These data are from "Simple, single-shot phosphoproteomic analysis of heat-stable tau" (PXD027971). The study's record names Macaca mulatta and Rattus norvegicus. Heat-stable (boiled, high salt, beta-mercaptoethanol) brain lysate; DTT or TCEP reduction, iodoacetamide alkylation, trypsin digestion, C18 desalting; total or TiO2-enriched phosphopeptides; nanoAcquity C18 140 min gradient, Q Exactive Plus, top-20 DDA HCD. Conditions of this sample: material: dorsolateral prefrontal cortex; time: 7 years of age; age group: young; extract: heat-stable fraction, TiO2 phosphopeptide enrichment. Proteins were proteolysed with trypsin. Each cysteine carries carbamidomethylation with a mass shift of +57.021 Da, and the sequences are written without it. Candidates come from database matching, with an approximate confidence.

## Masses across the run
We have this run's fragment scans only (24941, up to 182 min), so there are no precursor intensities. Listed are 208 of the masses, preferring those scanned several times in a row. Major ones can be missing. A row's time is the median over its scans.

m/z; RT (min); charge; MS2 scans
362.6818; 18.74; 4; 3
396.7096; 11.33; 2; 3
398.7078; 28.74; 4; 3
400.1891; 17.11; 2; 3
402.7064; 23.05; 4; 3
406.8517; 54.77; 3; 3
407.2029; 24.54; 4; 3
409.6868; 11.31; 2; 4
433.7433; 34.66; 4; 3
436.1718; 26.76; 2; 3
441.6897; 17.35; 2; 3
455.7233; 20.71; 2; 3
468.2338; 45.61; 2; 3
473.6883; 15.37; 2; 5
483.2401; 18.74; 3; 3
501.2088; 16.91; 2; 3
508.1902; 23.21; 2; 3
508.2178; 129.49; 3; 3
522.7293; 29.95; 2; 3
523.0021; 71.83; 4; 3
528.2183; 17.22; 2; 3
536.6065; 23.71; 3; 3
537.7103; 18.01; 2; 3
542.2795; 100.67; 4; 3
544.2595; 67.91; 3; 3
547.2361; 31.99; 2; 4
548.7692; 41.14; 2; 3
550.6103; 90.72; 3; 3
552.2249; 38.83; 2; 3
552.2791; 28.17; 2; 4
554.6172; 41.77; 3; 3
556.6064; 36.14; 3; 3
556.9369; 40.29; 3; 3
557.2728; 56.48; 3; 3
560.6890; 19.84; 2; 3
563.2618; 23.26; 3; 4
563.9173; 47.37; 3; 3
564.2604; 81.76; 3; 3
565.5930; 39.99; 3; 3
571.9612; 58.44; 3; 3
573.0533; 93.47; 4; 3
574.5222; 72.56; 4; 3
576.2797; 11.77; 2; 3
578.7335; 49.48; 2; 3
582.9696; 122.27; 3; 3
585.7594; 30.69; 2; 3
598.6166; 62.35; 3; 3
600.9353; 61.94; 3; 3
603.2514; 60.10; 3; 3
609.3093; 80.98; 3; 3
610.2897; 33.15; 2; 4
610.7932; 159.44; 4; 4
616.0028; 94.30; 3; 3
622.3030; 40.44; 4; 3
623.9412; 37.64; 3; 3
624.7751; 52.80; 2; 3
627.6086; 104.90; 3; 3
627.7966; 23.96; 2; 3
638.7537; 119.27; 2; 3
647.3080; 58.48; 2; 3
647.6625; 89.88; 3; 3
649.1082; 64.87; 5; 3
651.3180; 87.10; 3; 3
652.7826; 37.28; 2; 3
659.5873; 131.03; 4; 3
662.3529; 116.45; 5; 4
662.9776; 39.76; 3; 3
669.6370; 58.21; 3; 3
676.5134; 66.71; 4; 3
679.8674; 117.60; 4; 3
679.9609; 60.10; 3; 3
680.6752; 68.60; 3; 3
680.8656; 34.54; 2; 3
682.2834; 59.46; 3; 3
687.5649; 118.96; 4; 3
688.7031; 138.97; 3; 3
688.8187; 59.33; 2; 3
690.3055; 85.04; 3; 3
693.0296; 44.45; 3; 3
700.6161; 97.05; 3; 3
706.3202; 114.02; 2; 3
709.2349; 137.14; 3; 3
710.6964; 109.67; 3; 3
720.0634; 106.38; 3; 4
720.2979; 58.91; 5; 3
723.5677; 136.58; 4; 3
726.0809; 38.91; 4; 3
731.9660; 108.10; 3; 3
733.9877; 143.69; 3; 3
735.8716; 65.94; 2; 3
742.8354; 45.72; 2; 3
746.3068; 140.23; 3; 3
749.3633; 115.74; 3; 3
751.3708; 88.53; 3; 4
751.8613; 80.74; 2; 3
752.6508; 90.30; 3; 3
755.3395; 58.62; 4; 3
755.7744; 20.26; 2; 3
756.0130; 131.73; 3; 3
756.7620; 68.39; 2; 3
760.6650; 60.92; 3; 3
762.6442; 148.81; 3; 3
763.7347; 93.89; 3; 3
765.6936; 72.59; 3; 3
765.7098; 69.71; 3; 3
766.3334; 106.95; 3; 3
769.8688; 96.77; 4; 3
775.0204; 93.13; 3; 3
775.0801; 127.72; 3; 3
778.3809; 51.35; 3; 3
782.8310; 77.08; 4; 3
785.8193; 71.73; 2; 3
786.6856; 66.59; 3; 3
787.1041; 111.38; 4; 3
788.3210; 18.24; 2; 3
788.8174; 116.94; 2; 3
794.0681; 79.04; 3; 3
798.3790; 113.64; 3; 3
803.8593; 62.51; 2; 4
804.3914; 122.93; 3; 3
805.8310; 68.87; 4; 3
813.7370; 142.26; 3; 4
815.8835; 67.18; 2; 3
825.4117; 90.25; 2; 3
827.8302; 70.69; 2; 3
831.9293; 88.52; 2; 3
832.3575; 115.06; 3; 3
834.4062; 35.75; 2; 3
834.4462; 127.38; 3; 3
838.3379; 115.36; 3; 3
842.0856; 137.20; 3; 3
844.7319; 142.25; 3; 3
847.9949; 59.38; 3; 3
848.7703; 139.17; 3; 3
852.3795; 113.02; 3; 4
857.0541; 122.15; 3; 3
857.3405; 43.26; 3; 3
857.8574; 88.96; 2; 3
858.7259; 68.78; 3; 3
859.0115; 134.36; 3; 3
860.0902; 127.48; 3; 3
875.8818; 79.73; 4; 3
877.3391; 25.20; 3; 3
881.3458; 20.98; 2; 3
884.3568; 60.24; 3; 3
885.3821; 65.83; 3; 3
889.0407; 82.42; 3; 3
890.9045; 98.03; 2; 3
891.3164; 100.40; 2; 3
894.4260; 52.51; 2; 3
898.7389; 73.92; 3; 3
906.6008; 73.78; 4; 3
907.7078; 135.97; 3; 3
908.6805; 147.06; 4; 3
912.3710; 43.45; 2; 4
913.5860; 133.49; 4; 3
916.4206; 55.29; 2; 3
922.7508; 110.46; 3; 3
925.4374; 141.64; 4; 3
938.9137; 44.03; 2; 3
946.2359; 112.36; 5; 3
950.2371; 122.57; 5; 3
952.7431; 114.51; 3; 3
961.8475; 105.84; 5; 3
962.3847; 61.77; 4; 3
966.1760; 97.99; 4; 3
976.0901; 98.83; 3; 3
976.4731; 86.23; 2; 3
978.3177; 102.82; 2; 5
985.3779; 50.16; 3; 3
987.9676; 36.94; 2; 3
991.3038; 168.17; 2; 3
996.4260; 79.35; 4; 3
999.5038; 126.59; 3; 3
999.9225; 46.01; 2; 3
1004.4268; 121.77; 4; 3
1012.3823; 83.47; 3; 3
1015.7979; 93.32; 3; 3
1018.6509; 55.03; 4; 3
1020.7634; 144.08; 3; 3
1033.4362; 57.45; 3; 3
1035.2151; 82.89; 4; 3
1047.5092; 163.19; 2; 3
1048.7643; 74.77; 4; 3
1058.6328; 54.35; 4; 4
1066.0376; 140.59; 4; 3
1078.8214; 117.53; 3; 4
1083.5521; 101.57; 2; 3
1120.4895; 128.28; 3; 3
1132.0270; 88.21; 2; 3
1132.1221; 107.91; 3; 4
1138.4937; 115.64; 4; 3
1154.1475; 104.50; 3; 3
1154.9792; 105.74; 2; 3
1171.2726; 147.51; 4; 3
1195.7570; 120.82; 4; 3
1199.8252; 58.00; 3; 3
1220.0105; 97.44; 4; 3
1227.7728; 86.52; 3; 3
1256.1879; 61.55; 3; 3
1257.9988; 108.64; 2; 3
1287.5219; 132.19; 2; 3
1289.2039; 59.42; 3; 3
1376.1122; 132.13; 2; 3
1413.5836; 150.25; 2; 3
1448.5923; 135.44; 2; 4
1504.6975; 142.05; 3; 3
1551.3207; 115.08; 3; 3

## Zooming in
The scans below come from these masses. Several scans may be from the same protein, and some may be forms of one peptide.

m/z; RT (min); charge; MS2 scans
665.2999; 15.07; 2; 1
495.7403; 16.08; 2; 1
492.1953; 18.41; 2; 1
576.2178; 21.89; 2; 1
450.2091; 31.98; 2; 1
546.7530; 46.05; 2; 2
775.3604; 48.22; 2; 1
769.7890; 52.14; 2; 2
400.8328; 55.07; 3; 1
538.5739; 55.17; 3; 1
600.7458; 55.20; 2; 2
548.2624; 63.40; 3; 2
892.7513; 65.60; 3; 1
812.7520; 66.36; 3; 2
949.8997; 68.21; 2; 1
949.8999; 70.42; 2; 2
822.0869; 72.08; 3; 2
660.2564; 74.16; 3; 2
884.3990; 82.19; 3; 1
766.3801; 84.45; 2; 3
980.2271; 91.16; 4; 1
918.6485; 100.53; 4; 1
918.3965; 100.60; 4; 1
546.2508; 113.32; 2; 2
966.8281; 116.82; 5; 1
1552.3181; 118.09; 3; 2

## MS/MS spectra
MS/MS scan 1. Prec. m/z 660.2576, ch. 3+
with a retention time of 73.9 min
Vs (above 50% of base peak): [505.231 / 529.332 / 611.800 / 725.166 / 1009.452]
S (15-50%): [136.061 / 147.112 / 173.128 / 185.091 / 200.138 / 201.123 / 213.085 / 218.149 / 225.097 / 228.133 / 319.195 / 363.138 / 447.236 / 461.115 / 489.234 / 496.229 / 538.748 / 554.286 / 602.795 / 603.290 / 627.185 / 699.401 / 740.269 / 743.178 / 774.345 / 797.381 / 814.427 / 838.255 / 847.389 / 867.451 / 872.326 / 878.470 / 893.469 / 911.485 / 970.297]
Likeliest peptide: SHS(ph)S(ph)PSLNPDTS(ph)PITAK (75%) / SHS(ph)S(ph)PSLNPDT(ph)SPITAK (15%)
Same sequence; the site is what is uncertain.
Annotated peaks, taking the likeliest candidate:
| m/z | ion |
|---|---|
| 147.112 | y1 |
| 185.091 | PS internal |
| 200.138 | y2-H2O |
| 201.123 | y2-NH3 |
| 213.085 | PD internal |
| 218.149 | y2 |
| 225.097 | b2 |
| 228.133 | LN internal |
| 319.195 | y3 |
| 461.115 | b4-H3PO4 |
| 496.229 | y9-H2O 2+ |
| 505.231 | y9 2+ |
| 529.332 | y5 |
| 699.401 | y7-H3PO4 |
| 725.166 | b6-H2O |
| 743.178 | b6 |
| 797.381 | y7 |
| 814.427 | y8-H3PO4 |
| 838.255 | b7-H2O |
| 872.326 | b8-H3PO4 |
| 911.485 | y9-H3PO4 |
| 970.297 | b8 |
| 1009.452 | y9 |

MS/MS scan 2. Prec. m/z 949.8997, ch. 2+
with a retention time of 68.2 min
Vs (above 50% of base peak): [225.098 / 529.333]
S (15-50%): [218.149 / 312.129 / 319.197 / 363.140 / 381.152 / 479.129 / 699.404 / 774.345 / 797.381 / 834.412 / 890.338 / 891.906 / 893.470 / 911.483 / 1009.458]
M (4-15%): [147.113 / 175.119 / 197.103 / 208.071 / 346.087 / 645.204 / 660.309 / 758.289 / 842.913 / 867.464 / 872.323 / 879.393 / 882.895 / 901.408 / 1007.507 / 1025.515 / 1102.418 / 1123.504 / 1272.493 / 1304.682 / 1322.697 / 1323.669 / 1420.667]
Likeliest peptide: SHSS(ph)PSLNPDTS(ph)PITAK (95%)
Annotated peaks:
| m/z | ion |
|---|---|
| 147.113 | y1 |
| 197.103 | a2 |
| 218.149 | y2 |
| 225.098 | b2 |
| 312.129 | b3 |
| 319.197 | y3 |
| 381.152 | b4-H3PO4 |
| 479.129 | b4 |
| 529.333 | y5 |
| 645.204 | b6-H2O |
| 699.404 | y7-H3PO4 |
| 758.289 | b7-H2O |
| 797.381 | y7 |
| 872.323 | b8-H2O |
| 890.338 | b8 |
| 911.483 | y9-H3PO4 |
| 1009.458 | y9 |
| 1025.515 | y10-H3PO4 |
| 1102.418 | b10 |
| 1123.504 | y10 |
| 1272.493 | b12-H3PO4 |
| 1322.697 | y13-H3PO4 |
| 1420.667 | y13 |

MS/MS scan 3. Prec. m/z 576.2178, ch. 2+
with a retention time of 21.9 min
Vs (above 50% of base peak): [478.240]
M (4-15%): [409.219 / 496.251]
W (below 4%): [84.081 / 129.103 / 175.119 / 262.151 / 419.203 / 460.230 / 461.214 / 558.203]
Likeliest peptide: ALS(ph)HS(ph)SSFR (30%) / ALSHSS(ph)S(ph)FR (10%)
Same sequence; the site is what is uncertain.
Annotated peaks, taking the likeliest candidate:
| m/z | ion |
|---|---|
| 175.119 | y1 |
| 409.219 | y3 |
| 478.240 | y4-H2O |
| 496.251 | y4 |
| 558.203 | b5-H3PO4 |

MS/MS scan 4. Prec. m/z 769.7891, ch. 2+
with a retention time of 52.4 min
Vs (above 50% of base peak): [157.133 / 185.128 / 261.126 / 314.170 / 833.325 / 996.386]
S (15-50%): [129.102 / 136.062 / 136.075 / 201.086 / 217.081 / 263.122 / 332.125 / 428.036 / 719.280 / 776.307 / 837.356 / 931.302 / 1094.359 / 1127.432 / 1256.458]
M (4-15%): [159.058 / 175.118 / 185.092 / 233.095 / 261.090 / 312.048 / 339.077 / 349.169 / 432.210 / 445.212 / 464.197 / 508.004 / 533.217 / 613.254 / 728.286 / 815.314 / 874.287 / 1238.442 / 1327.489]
Likeliest peptide: LAEMYGGGES(ph)DKDS (98%)
Annotated peaks:
| m/z | ion |
|---|---|
| 136.075 | imm Y |
| 157.133 | a2 |
| 185.128 | b2 |
| 201.086 | AE internal |
| 233.095 | EM-CO internal |
| 261.090 | EM internal |
| 314.170 | b3 |
| 332.125 | AEM internal |
| 349.169 | y3 |
| 445.212 | b4 |
| 464.197 | y4 |
| 533.217 | y5-H3PO4 |
| 719.280 | y7-H3PO4 |
| 776.307 | y8-H3PO4 |
| 833.325 | y9-H3PO4 |
| 874.287 | y8 |
| 931.302 | y9 |
| 996.386 | y10-H3PO4 |
| 1094.359 | y10 |
| 1127.432 | y11-H3PO4 |
| 1256.458 | y12-H3PO4 |

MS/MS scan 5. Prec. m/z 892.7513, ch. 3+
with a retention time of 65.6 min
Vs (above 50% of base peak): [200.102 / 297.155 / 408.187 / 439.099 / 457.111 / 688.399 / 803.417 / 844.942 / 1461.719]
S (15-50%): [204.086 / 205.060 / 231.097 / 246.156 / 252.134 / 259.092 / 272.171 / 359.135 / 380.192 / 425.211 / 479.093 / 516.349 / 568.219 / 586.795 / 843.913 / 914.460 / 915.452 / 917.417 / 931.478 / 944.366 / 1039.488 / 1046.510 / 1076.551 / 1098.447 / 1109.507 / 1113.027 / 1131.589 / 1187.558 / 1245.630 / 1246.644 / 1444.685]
Likeliest peptide: EPAQCTEQATVDTNSLQN(deam)GDKLQK (90%)
Annotated peaks:
| m/z | ion |
|---|---|
| 297.155 | PAQ internal |
| 408.187 | b4-H2O |
| 516.349 | y4 |
| 568.219 | b5-H2O |
| 688.399 | y6 |
| 803.417 | y7 |
| 914.460 | y8-NH3 |
| 931.478 | y8 |
| 944.366 | b8 |
| 1098.447 | b10-H2O |
| 1131.589 | y10 |
| 1245.630 | y11 |
| 1246.644 | y11 isotope |
| 1444.685 | y13-NH3 |
| 1461.719 | y13 |

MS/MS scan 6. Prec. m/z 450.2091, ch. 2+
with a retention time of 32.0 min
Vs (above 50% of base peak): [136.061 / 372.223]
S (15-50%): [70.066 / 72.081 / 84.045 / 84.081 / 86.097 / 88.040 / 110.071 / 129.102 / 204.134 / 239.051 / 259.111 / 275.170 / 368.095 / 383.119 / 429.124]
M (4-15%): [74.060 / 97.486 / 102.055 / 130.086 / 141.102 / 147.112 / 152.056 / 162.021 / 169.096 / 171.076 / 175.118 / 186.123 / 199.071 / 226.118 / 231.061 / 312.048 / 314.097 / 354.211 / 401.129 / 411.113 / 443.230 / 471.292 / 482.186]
Likeliest peptide: (pyro)-QSDDVPAGK (99%)
Annotated peaks:
| m/z | ion |
|---|---|
| 70.066 | imm P |
| 72.081 | imm V |
| 84.045 | a1 |
| 84.081 | imm K-NH3 |
| 88.040 | imm D |
| 129.102 | y1-H2O |
| 130.086 | y1-NH3 |
| 141.102 | PA-CO internal |
| 147.112 | y1 |
| 169.096 | PA internal |
| 171.076 | a2 |
| 186.123 | y2-H2O |
| 199.071 | b2 |
| 204.134 | y2 |
| 226.118 | PAG internal |
| 231.061 | DD internal |
| 275.170 | y3 |
| 314.097 | b3 |
| 354.211 | y4-H2O |
| 372.223 | y4 |
| 401.129 | a4 |
| 411.113 | b4-H2O |
| 429.124 | b4 |
| 471.292 | y5 |

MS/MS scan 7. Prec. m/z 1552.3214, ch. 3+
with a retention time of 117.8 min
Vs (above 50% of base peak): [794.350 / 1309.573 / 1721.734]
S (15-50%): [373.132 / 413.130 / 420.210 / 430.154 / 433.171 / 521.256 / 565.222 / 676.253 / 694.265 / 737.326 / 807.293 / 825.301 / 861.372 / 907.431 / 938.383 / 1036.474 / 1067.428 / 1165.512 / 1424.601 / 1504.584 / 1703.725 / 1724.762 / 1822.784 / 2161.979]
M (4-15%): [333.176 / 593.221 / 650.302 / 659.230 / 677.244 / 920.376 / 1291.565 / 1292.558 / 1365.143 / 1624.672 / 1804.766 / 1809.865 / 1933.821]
Likeliest peptide: none found

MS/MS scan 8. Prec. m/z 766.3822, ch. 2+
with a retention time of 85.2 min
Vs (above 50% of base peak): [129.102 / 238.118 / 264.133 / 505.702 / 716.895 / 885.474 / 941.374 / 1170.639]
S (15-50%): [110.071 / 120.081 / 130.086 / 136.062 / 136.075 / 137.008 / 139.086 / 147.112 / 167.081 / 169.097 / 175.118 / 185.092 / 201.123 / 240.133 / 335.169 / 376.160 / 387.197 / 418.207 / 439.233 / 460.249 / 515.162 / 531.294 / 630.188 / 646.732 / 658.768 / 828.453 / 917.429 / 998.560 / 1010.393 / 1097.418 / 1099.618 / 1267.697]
Likeliest peptide: S(ph)PPATLGPSLAPTSR (99%)
Annotated peaks:
| m/z | ion |
|---|---|
| 167.081 | b2-H3PO4 |
| 175.118 | y1 |
| 264.133 | b3-H3PO4 |
| 335.169 | b4-H3PO4 |
| 460.249 | y4 |
| 828.453 | y8 |
| 885.474 | y9 |
| 998.560 | y10 |
| 1170.639 | y12 |
| 1267.697 | y13 |

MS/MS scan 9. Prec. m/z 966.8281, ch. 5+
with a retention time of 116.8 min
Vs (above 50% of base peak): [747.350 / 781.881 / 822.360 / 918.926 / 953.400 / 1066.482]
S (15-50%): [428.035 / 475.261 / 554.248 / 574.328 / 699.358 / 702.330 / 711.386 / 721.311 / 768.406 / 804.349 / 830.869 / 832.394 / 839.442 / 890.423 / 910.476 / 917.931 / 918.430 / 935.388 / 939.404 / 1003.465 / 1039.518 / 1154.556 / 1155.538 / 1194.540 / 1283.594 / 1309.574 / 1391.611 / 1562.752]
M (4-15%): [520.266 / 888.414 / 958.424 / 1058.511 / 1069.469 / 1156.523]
Likeliest peptide: no reliable match

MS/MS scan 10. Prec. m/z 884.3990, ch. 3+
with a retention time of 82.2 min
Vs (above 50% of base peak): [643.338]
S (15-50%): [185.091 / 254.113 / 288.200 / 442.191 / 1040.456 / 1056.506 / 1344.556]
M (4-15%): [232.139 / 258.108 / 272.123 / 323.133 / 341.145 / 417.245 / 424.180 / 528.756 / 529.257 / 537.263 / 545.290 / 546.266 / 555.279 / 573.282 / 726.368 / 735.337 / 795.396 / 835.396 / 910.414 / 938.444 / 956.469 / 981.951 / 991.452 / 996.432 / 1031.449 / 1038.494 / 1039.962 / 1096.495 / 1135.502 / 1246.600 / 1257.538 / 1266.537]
Likeliest peptide: SPSSTLSGPDLAGHSSSATST(ph)PEELR (55%) / SPSSTLSGPDLAGHSSSATS(ph)TPEELR (10%) / SPSSTLSGPDLAGHSSS(ph)ATSTPEELR (10%) / SPSSTLSGPDLAGHSSSAT(ph)STPEELR (5%)
Same sequence; the site is what is uncertain.
Annotated peaks, taking the likeliest candidate:
| m/z | ion |
|---|---|
| 185.091 | b2 |
| 254.113 | b3-H2O |
| 272.123 | b3 |
| 288.200 | y2 |
| 341.145 | b4-H2O |
| 417.245 | y3 |
| 442.191 | b5-H2O |
| 529.257 | y4-NH3 |
| 545.290 | a6 |
| 555.279 | b6-H2O |
| 573.282 | b6 |
| 643.338 | y5 |
| 726.368 | y6-H3PO4 |
| 910.414 | y17-H2O 2+ |
| 996.432 | y19 2+ |
| 1031.449 | y20-NH3 2+ |
| 1039.962 | y20 2+ |
| 1040.456 | y20 2+ isotope |
| 1096.495 | y21 2+ |
| 1246.600 | y12-H3PO4 |
| 1257.538 | y11 |
| 1344.556 | y12 |

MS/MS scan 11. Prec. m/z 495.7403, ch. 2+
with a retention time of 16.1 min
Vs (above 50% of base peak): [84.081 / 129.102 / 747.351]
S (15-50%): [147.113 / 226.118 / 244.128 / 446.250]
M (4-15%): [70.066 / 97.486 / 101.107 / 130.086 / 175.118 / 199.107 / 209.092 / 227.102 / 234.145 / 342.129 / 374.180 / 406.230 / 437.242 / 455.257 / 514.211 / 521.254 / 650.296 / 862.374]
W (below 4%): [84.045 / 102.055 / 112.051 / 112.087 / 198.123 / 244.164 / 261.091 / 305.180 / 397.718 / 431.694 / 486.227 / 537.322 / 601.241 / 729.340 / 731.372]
Likeliest peptide: KDPEDTASK (99%)
Annotated peaks:
| m/z | ion |
|---|---|
| 70.066 | imm P |
| 84.045 | imm E-H2O |
| 84.081 | imm K-NH3 |
| 101.107 | a1 |
| 102.055 | imm E |
| 129.102 | y1-H2O |
| 130.086 | y1-NH3 |
| 147.113 | y1 |
| 226.118 | b2-H2O |
| 227.102 | b2-NH3 |
| 234.145 | y2 |
| 244.128 | b2 |
| 305.180 | y3 |
| 342.129 | DPE internal |
| 374.180 | y7 2+ |
| 406.230 | y4 |
| 431.694 | y8 2+ |
| 514.211 | PEDTA internal |
| 521.254 | y5 |
| 601.241 | PEDTAS internal |
| 650.296 | y6 |
| 729.340 | y7-H2O |
| 747.351 | y7 |
| 862.374 | y8 |

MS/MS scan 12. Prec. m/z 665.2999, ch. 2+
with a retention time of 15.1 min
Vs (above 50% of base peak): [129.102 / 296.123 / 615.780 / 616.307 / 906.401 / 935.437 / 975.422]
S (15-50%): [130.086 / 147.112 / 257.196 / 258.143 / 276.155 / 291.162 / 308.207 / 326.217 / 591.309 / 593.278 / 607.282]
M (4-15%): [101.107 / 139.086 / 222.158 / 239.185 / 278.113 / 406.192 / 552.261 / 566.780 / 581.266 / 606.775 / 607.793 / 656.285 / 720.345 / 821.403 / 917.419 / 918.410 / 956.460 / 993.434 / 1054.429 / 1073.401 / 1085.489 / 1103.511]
Likeliest peptide: KKS(ph)PSESTEEK (99%)
Annotated peaks:
| m/z | ion |
|---|---|
| 101.107 | a1 |
| 129.102 | y1-H2O |
| 130.086 | y1-NH3 |
| 147.112 | y1 |
| 239.185 | b2-H2O |
| 257.196 | b2 |
| 258.143 | y2-H2O |
| 276.155 | y2 |
| 326.217 | b3-H3PO4 |
| 552.261 | y10-H3PO4 2+ |
| 593.278 | y5 |
| 616.307 | parent-H3PO4 2+ |
| 656.285 | parent-H2O 2+ |
| 906.401 | y8 |
| 956.460 | b9-H3PO4 |
| 975.422 | y9-H3PO4 |
| 1054.429 | b9 |
| 1073.401 | y9 |
| 1103.511 | y10-H3PO4 |

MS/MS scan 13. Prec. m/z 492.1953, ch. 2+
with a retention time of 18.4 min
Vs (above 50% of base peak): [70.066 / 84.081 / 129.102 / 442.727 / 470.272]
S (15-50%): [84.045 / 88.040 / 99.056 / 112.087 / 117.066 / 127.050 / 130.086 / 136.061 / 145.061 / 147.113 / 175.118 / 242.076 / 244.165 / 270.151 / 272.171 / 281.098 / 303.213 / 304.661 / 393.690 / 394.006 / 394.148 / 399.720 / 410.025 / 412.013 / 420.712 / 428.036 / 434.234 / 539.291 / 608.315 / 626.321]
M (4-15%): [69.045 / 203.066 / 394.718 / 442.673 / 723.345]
Likeliest peptide: GSDSS(ph)PTPR (98%)
Annotated peaks:
| m/z | ion |
|---|---|
| 70.066 | imm P |
| 88.040 | imm D |
| 112.087 | imm R-NH3 |
| 117.066 | a2 |
| 127.050 | b2-H2O |
| 145.061 | b2 |
| 175.118 | y1 |
| 242.076 | b3-H2O |
| 270.151 | y5-H3PO4 2+ |
| 272.171 | y2 |
| 470.272 | y4 |
| 539.291 | y5-H3PO4 |
| 626.321 | y6-H3PO4 |

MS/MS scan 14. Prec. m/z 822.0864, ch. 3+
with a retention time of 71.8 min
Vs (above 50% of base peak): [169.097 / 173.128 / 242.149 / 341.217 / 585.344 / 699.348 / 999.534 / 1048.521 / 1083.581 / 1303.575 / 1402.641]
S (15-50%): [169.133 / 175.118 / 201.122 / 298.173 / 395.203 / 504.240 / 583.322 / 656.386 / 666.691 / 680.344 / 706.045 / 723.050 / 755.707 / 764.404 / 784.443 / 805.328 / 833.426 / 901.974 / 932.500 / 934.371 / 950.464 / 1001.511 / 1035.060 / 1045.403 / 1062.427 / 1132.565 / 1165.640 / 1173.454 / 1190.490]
Likeliest peptide: SLPAPVAQRPDS(ph)PGGGLQAPGQKR (90%)
Annotated peaks:
| m/z | ion |
|---|---|
| 169.097 | PA internal |
| 173.128 | a2 |
| 175.118 | y1 |
| 201.122 | b2 |
| 242.149 | LQ internal |
| 298.173 | b3 |
| 583.322 | y12 2+ |
| 585.344 | y5 |
| 656.386 | y6 |
| 784.443 | y7 |
| 950.464 | y18 2+ |
| 999.534 | y20-H3PO4 2+ |
| 1035.060 | y21-H3PO4 2+ |
| 1048.521 | y20 2+ |
| 1083.581 | y22-H3PO4 2+ |
| 1132.565 | y22 2+ |
| 1165.640 | y12 |

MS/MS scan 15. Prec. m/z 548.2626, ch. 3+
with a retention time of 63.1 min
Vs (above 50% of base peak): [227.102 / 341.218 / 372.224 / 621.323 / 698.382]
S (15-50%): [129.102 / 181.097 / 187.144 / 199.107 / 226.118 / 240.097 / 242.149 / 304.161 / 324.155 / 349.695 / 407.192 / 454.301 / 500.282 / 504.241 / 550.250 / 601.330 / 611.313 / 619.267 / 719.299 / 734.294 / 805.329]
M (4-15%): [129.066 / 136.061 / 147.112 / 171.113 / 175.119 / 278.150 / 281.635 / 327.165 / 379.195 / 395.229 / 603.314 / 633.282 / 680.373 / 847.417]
Likeliest peptide: TIT(ph)PPEPEPTGAPQK (50%) / T(ph)ITPPEPEPTGAPQK (45%)
Same sequence; the site is what is uncertain.
Annotated peaks, taking the likeliest candidate:
| m/z | ion |
|---|---|
| 129.102 | y1-H2O |
| 147.112 | y1 |
| 187.144 | a2 |
| 226.118 | GAP internal |
| 324.155 | PPE internal |
| 327.165 | PTGA internal |
| 349.695 | y7 2+ |
| 372.224 | y3 |
| 395.229 | b4-H3PO4 |
| 500.282 | y5 |
| 550.250 | PPEPE internal |
| 601.330 | y6 |
| 621.323 | b6-H3PO4 |
| 680.373 | y7-H2O |
| 698.382 | y7 |
| 719.299 | b6 |
| 847.417 | b8-H3PO4 |
Apparently also in the isolation window: IQVLQQQADDAEER (3+), giving y1 175.119, b2 242.149, y2 304.161, b3 341.218, b4 454.301, y4 504.241, y5 619.267, y6 734.294, y7 805.329

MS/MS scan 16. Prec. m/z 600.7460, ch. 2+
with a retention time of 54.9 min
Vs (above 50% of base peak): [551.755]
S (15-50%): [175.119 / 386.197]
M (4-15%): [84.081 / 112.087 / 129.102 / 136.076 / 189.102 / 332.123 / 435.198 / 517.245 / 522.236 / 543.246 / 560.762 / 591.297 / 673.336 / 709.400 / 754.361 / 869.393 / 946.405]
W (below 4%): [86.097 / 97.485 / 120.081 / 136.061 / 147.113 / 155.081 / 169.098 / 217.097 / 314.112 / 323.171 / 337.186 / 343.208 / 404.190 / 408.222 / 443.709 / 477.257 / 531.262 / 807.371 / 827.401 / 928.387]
Likeliest peptide: S(ph)FDYNYRR (99%)
Annotated peaks:
| m/z | ion |
|---|---|
| 112.087 | imm R-NH3 |
| 120.081 | imm F |
| 136.076 | imm Y |
| 175.119 | y1 |
| 217.097 | b2-H3PO4 |
| 332.123 | b3-H3PO4 |
| 386.197 | y5 2+ |
| 435.198 | y6-NH3 2+ |
| 443.709 | y6 2+ |
| 477.257 | y3-NH3 |
| 517.245 | y7 2+ |
| 551.755 | parent-H3PO4 2+ |
| 591.297 | y4-NH3 |
| 754.361 | y5-NH3 |
| 869.393 | y6-NH3 |
| 928.387 | b7-H3PO4 |

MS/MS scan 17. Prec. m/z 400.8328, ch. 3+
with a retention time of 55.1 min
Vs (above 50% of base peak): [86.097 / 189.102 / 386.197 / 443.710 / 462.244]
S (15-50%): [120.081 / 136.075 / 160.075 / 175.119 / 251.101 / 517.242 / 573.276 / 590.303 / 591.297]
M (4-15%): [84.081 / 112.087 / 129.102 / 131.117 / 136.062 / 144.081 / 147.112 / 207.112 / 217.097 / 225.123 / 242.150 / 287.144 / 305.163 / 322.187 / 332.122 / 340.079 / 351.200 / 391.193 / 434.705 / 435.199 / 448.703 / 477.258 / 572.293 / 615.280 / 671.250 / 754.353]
Same neutral mass as scan 16, in a different charge state and at about the same time. The peaks in common include scan 16's y1, y5 2+, y6 2+ and y7 2+.
Likeliest peptide: S(ph)FDYNYRR (99%)
Annotated peaks:
| m/z | ion |
|---|---|
| 112.087 | imm R-NH3 |
| 120.081 | imm F |
| 136.075 | imm Y |
| 175.119 | y1 |
| 217.097 | b2-H3PO4 |
| 332.122 | b3-H3PO4 |
| 386.197 | y5 2+ |
| 434.705 | y6-H2O 2+ |
| 435.199 | y6-NH3 2+ |
| 443.710 | y6 2+ |
| 477.258 | y3-NH3 |
| 517.242 | y7 2+ |
| 591.297 | y4-NH3 |
| 754.353 | y5-NH3 |

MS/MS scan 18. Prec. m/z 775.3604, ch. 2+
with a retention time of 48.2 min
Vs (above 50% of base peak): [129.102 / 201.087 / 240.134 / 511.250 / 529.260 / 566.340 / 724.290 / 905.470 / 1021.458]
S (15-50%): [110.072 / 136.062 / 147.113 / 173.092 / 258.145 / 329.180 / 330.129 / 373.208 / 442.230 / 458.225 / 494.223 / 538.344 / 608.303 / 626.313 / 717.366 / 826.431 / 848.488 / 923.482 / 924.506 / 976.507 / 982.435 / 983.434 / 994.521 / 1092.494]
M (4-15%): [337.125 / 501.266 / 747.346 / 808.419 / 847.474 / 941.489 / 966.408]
Likeliest peptide: AEEKAPSLPSS(ph)PEK (70%) / AEEKAPS(ph)LPSSPEK (20%) / AEEKAPSLPS(ph)SPEK (5%)
Same sequence; the site is what is uncertain.
Annotated peaks, taking the likeliest candidate:
| m/z | ion |
|---|---|
| 129.102 | y1-H2O |
| 147.113 | y1 |
| 173.092 | a2 |
| 201.087 | b2 |
| 258.145 | y2-H2O |
| 329.180 | EKA internal |
| 330.129 | b3 |
| 373.208 | y3 |
| 442.230 | y4-H3PO4 |
| 458.225 | b4 |
| 501.266 | a5 |
| 511.250 | b5-H2O |
| 529.260 | b5 |
| 608.303 | b6-H2O |
| 626.313 | b6 |
| 724.290 | y6 |
| 808.419 | b8-H2O |
| 826.431 | b8 |
| 905.470 | b9-H2O |
| 923.482 | b9 |
| 994.521 | y10-H3PO4 |
| 1021.458 | y9 |
| 1092.494 | y10 |

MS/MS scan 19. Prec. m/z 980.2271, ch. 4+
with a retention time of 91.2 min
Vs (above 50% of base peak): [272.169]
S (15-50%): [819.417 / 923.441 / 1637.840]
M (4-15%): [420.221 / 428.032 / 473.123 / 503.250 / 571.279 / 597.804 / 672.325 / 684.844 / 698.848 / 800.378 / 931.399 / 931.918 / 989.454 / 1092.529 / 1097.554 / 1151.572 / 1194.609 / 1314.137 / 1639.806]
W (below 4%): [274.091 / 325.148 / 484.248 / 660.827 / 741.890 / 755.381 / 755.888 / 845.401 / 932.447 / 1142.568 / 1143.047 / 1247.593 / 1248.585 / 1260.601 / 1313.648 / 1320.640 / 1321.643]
Likeliest peptide: DAPAPRPLPASEGHLQPPPQTSGPTGS(ph)PPSIQTSPDPR (80%)
Annotated peaks:
| m/z | ion |
|---|---|
| 272.169 | y2 |
| 420.221 | QPPP internal |
| 484.248 | y4 |
| 571.279 | y5 |
| 597.804 | y11 2+ |
| 660.827 | y13-H3PO4 2+ |
| 672.325 | y6 |
| 698.848 | b14 2+ |
| 755.381 | b15 2+ |
| 755.888 | b15 2+ isotope |
| 800.378 | y7 |
| 819.417 | b16 2+ |
| 1097.554 | y10 |
| 1142.568 | b23-H2O 2+ |
| 1151.572 | b23 2+ |
| 1194.609 | y11 |
| 1248.585 | b37 3+ |
| 1313.648 | b27-H3PO4 2+ |
| 1320.640 | y13-H3PO4 |
| 1321.643 | y13-H3PO4 isotope |
| 1637.840 | b16 |

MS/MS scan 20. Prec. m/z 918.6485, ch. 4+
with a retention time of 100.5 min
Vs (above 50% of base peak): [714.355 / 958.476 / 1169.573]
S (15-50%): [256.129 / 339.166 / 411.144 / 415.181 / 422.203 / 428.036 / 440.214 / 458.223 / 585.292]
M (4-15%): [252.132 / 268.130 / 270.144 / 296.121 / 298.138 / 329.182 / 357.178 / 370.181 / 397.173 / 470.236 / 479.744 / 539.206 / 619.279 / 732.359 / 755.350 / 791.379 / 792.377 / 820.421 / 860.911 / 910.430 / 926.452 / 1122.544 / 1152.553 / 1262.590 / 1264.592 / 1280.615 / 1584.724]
Likeliest peptide: SPATTPDTT(ph)PARTPTDEST(ph)PTSEPNPFPFHEGK with an M+1 precursor (15%) / SPATTPDTT(ph)PART(ph)PTDESTPTSEPNPFPFHEGK with an M+1 precursor (15%) / SPATTPDTTPART(ph)PTDEST(ph)PTSEPNPFPFHEGK with an M+1 precursor (10%) / SPATTPDTT(ph)PARTPTDES(ph)TPTSEPNPFPFHEGK with an M+1 precursor (10%)
Same sequence; the site is what is uncertain.
Annotated peaks, taking the likeliest candidate:
| m/z | ion |
|---|---|
| 252.132 | PAT-H2O internal |
| 256.129 | b3 |
| 270.144 | PAT internal |
| 329.182 | a4 |
| 339.166 | b4-H2O |
| 357.178 | b4 |
| 415.181 | TTPD internal |
| 440.214 | b5-H2O |
| 458.223 | b5 |
| 470.236 | y4 |
| 479.744 | y8 2+ |
| 585.292 | y10 2+ |
| 714.355 | y6 |
| 755.350 | PFPFHE internal |
| 792.377 | y14 2+ |
| 958.476 | y8 |
| 1152.553 | y10-NH3 |
| 1169.573 | y10 |
| 1262.590 | y23-H3PO4 2+ |
| 1280.615 | y11-H2O |

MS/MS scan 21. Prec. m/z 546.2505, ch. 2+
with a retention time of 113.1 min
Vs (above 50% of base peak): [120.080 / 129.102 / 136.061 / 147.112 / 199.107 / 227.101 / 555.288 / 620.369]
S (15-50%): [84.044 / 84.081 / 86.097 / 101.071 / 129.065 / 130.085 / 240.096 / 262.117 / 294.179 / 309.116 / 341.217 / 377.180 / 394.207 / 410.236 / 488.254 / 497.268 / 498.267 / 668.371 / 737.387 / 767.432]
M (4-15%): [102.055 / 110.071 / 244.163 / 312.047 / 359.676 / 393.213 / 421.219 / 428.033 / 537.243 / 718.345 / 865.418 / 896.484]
Likeliest peptide: QQS(ph)LGGFFK (99%)
Annotated peaks:
| m/z | ion |
|---|---|
| 84.044 | imm Q-NH3 |
| 84.081 | imm K-NH3 |
| 86.097 | imm L/I |
| 101.071 | a1 |
| 120.080 | imm F |
| 129.102 | y1-H2O |
| 130.085 | y1-NH3 |
| 147.112 | y1 |
| 240.096 | b2-NH3 |
| 262.117 | GGF internal |
| 294.179 | y2 |
| 498.267 | y4 |
| 537.243 | parent-H2O 2+ |
| 555.288 | y5 |
| 668.371 | y6 |
| 737.387 | y7-H3PO4 |

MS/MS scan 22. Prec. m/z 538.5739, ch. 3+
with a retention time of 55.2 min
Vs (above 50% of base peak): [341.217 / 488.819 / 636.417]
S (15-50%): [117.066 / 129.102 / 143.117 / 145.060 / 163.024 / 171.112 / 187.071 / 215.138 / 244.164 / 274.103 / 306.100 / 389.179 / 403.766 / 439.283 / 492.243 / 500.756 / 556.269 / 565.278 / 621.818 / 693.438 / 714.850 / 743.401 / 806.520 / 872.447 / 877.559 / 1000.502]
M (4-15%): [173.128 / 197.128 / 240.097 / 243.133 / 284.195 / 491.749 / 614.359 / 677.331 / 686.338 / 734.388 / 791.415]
Likeliest peptide: no confident match

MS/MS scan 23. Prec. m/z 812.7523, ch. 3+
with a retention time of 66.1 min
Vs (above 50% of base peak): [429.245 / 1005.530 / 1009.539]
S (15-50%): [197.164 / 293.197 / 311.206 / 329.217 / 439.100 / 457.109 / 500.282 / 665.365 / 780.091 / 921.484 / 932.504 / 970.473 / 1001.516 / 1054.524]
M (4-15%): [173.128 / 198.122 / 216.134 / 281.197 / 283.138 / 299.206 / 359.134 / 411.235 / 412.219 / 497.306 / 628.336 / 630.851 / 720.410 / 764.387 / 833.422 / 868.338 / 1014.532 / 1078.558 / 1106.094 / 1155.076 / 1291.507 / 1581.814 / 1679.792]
Likeliest peptide: KSLPAPVAQRPDS(ph)PGGGLQAPGQK (90%)
Annotated peaks:
| m/z | ion |
|---|---|
| 198.122 | b2-H2O |
| 216.134 | b2 |
| 283.138 | PGQ internal |
| 311.206 | b3-H2O |
| 329.217 | b3 |
| 411.235 | y4-H2O |
| 412.219 | y4-NH3 |
| 429.245 | y4 |
| 497.306 | b5 |
| 500.282 | y5 |
| 628.336 | y6 |
| 630.851 | b12 2+ |
| 665.365 | b13-H3PO4 2+ |
| 780.091 | parent-H3PO4 3+ |
| 921.484 | y19-H3PO4 2+ |
| 970.473 | y19 2+ |
| 1005.530 | y21-H3PO4 2+ |
| 1009.539 | y11 |
| 1054.524 | y21 2+ |
| 1078.558 | y12-H3PO4 |

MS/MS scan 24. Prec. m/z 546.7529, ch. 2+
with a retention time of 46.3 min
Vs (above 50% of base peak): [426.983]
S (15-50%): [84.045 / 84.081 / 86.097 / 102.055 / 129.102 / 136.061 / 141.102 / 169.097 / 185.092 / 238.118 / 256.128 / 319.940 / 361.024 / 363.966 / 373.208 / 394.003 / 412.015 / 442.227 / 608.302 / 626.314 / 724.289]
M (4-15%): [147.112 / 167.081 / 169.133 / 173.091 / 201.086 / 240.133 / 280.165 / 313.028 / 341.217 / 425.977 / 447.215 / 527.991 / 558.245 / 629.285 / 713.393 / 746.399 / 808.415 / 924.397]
Likeliest peptide: APSLPSS(ph)PEK (95%)
Annotated peaks:
| m/z | ion |
|---|---|
| 84.045 | imm E-H2O |
| 84.081 | imm K-NH3 |
| 86.097 | imm L/I |
| 102.055 | imm E |
| 129.102 | y1-H2O |
| 141.102 | a2 |
| 147.112 | y1 |
| 169.097 | b2 |
| 238.118 | b3-H2O |
| 256.128 | b3 |
| 373.208 | y3 |
| 442.227 | y4-H3PO4 |
| 626.314 | y6-H3PO4 |
| 724.289 | y6 |
| 924.397 | y8 |

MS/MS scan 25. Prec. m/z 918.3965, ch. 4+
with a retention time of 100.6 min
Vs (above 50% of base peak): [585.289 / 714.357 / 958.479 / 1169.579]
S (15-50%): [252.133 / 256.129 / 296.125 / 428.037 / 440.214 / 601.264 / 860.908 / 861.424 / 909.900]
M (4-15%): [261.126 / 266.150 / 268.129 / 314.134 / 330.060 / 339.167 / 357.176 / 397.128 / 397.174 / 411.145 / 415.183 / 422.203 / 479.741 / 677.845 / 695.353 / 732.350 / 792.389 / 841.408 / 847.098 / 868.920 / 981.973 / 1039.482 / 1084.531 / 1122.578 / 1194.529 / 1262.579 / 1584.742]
Likeliest peptide: SPATTPDTT(ph)PARTPTDEST(ph)PTSEPNPFPFHEGK (10%) / SPATTPDTT(ph)PART(ph)PTDESTPTSEPNPFPFHEGK (10%) / SPATTPDTT(ph)PARTPTDES(ph)TPTSEPNPFPFHEGK (5%) / SPATTPDTTPART(ph)PTDEST(ph)PTSEPNPFPFHEGK (5%)
Same sequence; the site is what is uncertain.
Annotated peaks, taking the likeliest candidate:
| m/z | ion |
|---|---|
| 256.129 | b3 |
| 296.125 | TPD-H2O internal |
| 314.134 | TPD internal |
| 339.167 | b4-H2O |
| 357.176 | b4 |
| 415.183 | TTPD internal |
| 440.214 | b5-H2O |
| 479.741 | y8 2+ |
| 585.289 | y10 2+ |
| 714.357 | y6 |
| 861.424 | y7 |
| 958.479 | y8 |
| 1169.579 | y10 |
| 1262.579 | y23-H3PO4 2+ |

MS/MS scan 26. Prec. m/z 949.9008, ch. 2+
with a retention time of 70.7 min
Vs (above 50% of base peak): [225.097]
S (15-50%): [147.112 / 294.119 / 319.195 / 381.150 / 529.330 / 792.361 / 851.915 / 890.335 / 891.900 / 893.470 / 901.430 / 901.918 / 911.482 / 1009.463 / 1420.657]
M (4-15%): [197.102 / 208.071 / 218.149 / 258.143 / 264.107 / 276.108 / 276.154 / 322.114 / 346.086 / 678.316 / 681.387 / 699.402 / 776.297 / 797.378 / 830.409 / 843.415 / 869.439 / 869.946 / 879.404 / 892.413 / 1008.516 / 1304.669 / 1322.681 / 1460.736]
The same precursor as scan 2, but 2 min later. The peaks in common include scan 2's b8, y1, y2, y3, y5, y7, y9 and y13.
Likeliest peptide: SHSS(ph)PSLNPDTS(ph)PITAK (50%) / SHS(ph)SPSLNPDTS(ph)PITAK (35%) / SHSS(ph)PSLNPDT(ph)SPITAK (5%)
Same sequence; the site is what is uncertain.
Annotated peaks, taking the likeliest candidate:
| m/z | ion |
|---|---|
| 147.112 | y1 |
| 197.102 | a2 |
| 218.149 | y2 |
| 225.097 | b2 |
| 294.119 | b3-H2O |
| 319.195 | y3 |
| 381.150 | b4-H3PO4 |
| 529.330 | y5 |
| 678.316 | b7-H3PO4 |
| 699.402 | y7-H3PO4 |
| 776.297 | b7 |
| 792.361 | b8-H3PO4 |
| 797.378 | y7 |
| 890.335 | b8 |
| 911.482 | y9-H3PO4 |
| 1009.463 | y9 |
| 1322.681 | y13-H3PO4 |
| 1420.657 | y13 |

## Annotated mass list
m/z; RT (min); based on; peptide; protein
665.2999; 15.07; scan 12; KKS(ph)PSESTEEK; PSD3
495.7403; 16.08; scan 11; KDPEDTASK; Brain enriched myelin associated protein 1 (G7N4H9)
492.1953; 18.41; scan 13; GSDSS(ph)PTPR; Syntaphilin (G7N2Q8)
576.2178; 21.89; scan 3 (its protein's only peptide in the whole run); ALS(ph)HS(ph)SSFR (only a guess); ZNF44, if the peptide is right (rests on one peptide)
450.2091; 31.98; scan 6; (pyro)-QSDDVPAGK; Brain enriched myelin associated protein 1 (G7N4H9)
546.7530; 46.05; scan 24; APSLPSS(ph)PEK; Ankyrin-3 (G7N2F0)
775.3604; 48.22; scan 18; AEEKAPSLPSS(ph)PEK (site uncertain); Ankyrin-3 (G7N2F0)
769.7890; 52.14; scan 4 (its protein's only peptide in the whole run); LAEMYGGGES(ph)DKDS; CDH10 (rests on one peptide)
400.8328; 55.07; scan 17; S(ph)FDYNYRR; SRSF10
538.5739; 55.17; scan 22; unknown; -
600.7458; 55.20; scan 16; S(ph)FDYNYRR; SRSF10
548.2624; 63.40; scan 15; TIT(ph)PPEPEPTGAPQK (site uncertain); Brain enriched myelin associated protein 1 (G7N4H9)
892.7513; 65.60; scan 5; EPAQCTEQATVDTNSLQN(deam)GDKLQK; Brain enriched myelin associated protein 1 (G7N4H9)
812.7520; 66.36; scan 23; KSLPAPVAQRPDS(ph)PGGGLQAPGQK; HABP4
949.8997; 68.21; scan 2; SHSS(ph)PSLNPDTS(ph)PITAK; PSD3
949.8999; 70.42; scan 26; SHSS(ph)PSLNPDTS(ph)PITAK (site uncertain); PSD3
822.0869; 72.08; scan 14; SLPAPVAQRPDS(ph)PGGGLQAPGQKR; HABP4
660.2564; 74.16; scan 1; SHS(ph)S(ph)PSLNPDTS(ph)PITAK (site uncertain); PSD3
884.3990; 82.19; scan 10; SPSSTLSGPDLAGHSSSATST(ph)PEELR (site uncertain); PRR36
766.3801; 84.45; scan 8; S(ph)PPATLGPSLAPTSR; INPP5J
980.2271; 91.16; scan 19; DAPAPRPLPASEGHLQPPPQTSGPTGS(ph)PPSIQTSPDPR (uncertain); INPP5J, if the peptide is right
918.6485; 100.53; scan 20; SPATTPDTT(ph)PARTPTDEST(ph)PTSEPNPFPFHEGK with an M+1 precursor (only a guess); Ankyrin-3 (G7N2F0), if the peptide is right
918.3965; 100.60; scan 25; SPATTPDTT(ph)PARTPTDEST(ph)PTSEPNPFPFHEGK (only a guess); Ankyrin-3 (G7N2F0), if the peptide is right
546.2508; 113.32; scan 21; QQS(ph)LGGFFK; Brain enriched myelin associated protein 1 (G7N4H9)
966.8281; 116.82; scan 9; unknown; -
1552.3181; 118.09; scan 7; unknown; -

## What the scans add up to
- Scans 1, 2, 12 and 26: 2 peptides of Pleckstrin and Sec7 domain containing 3 (PSD3, A0A5F7ZP33). These scans cover residues 119-129 and 382-398 of its 421 residues.
- Scans 5, 6, 11, 15 and 21: 5 peptides of Brain enriched myelin associated protein 1 (EGK_02280, G7N4H9). These scans cover residues 233-241, 304-312, 489-503, 530-553 and 559-567 of its 614 residues.
- Scans 14 and 23: 2 peptides of Hyaluronan binding protein 4 (HABP4, A0A5F7ZB11). These scans cover residues 97-121 of its 414 residues.
- Scans 18 and 24: 2 peptides of Ankyrin-3 (EGK_19834, G7N2F0). These scans cover residues 2662-2675 of its 4376 residues. Scans 20 and 25 may belong here too.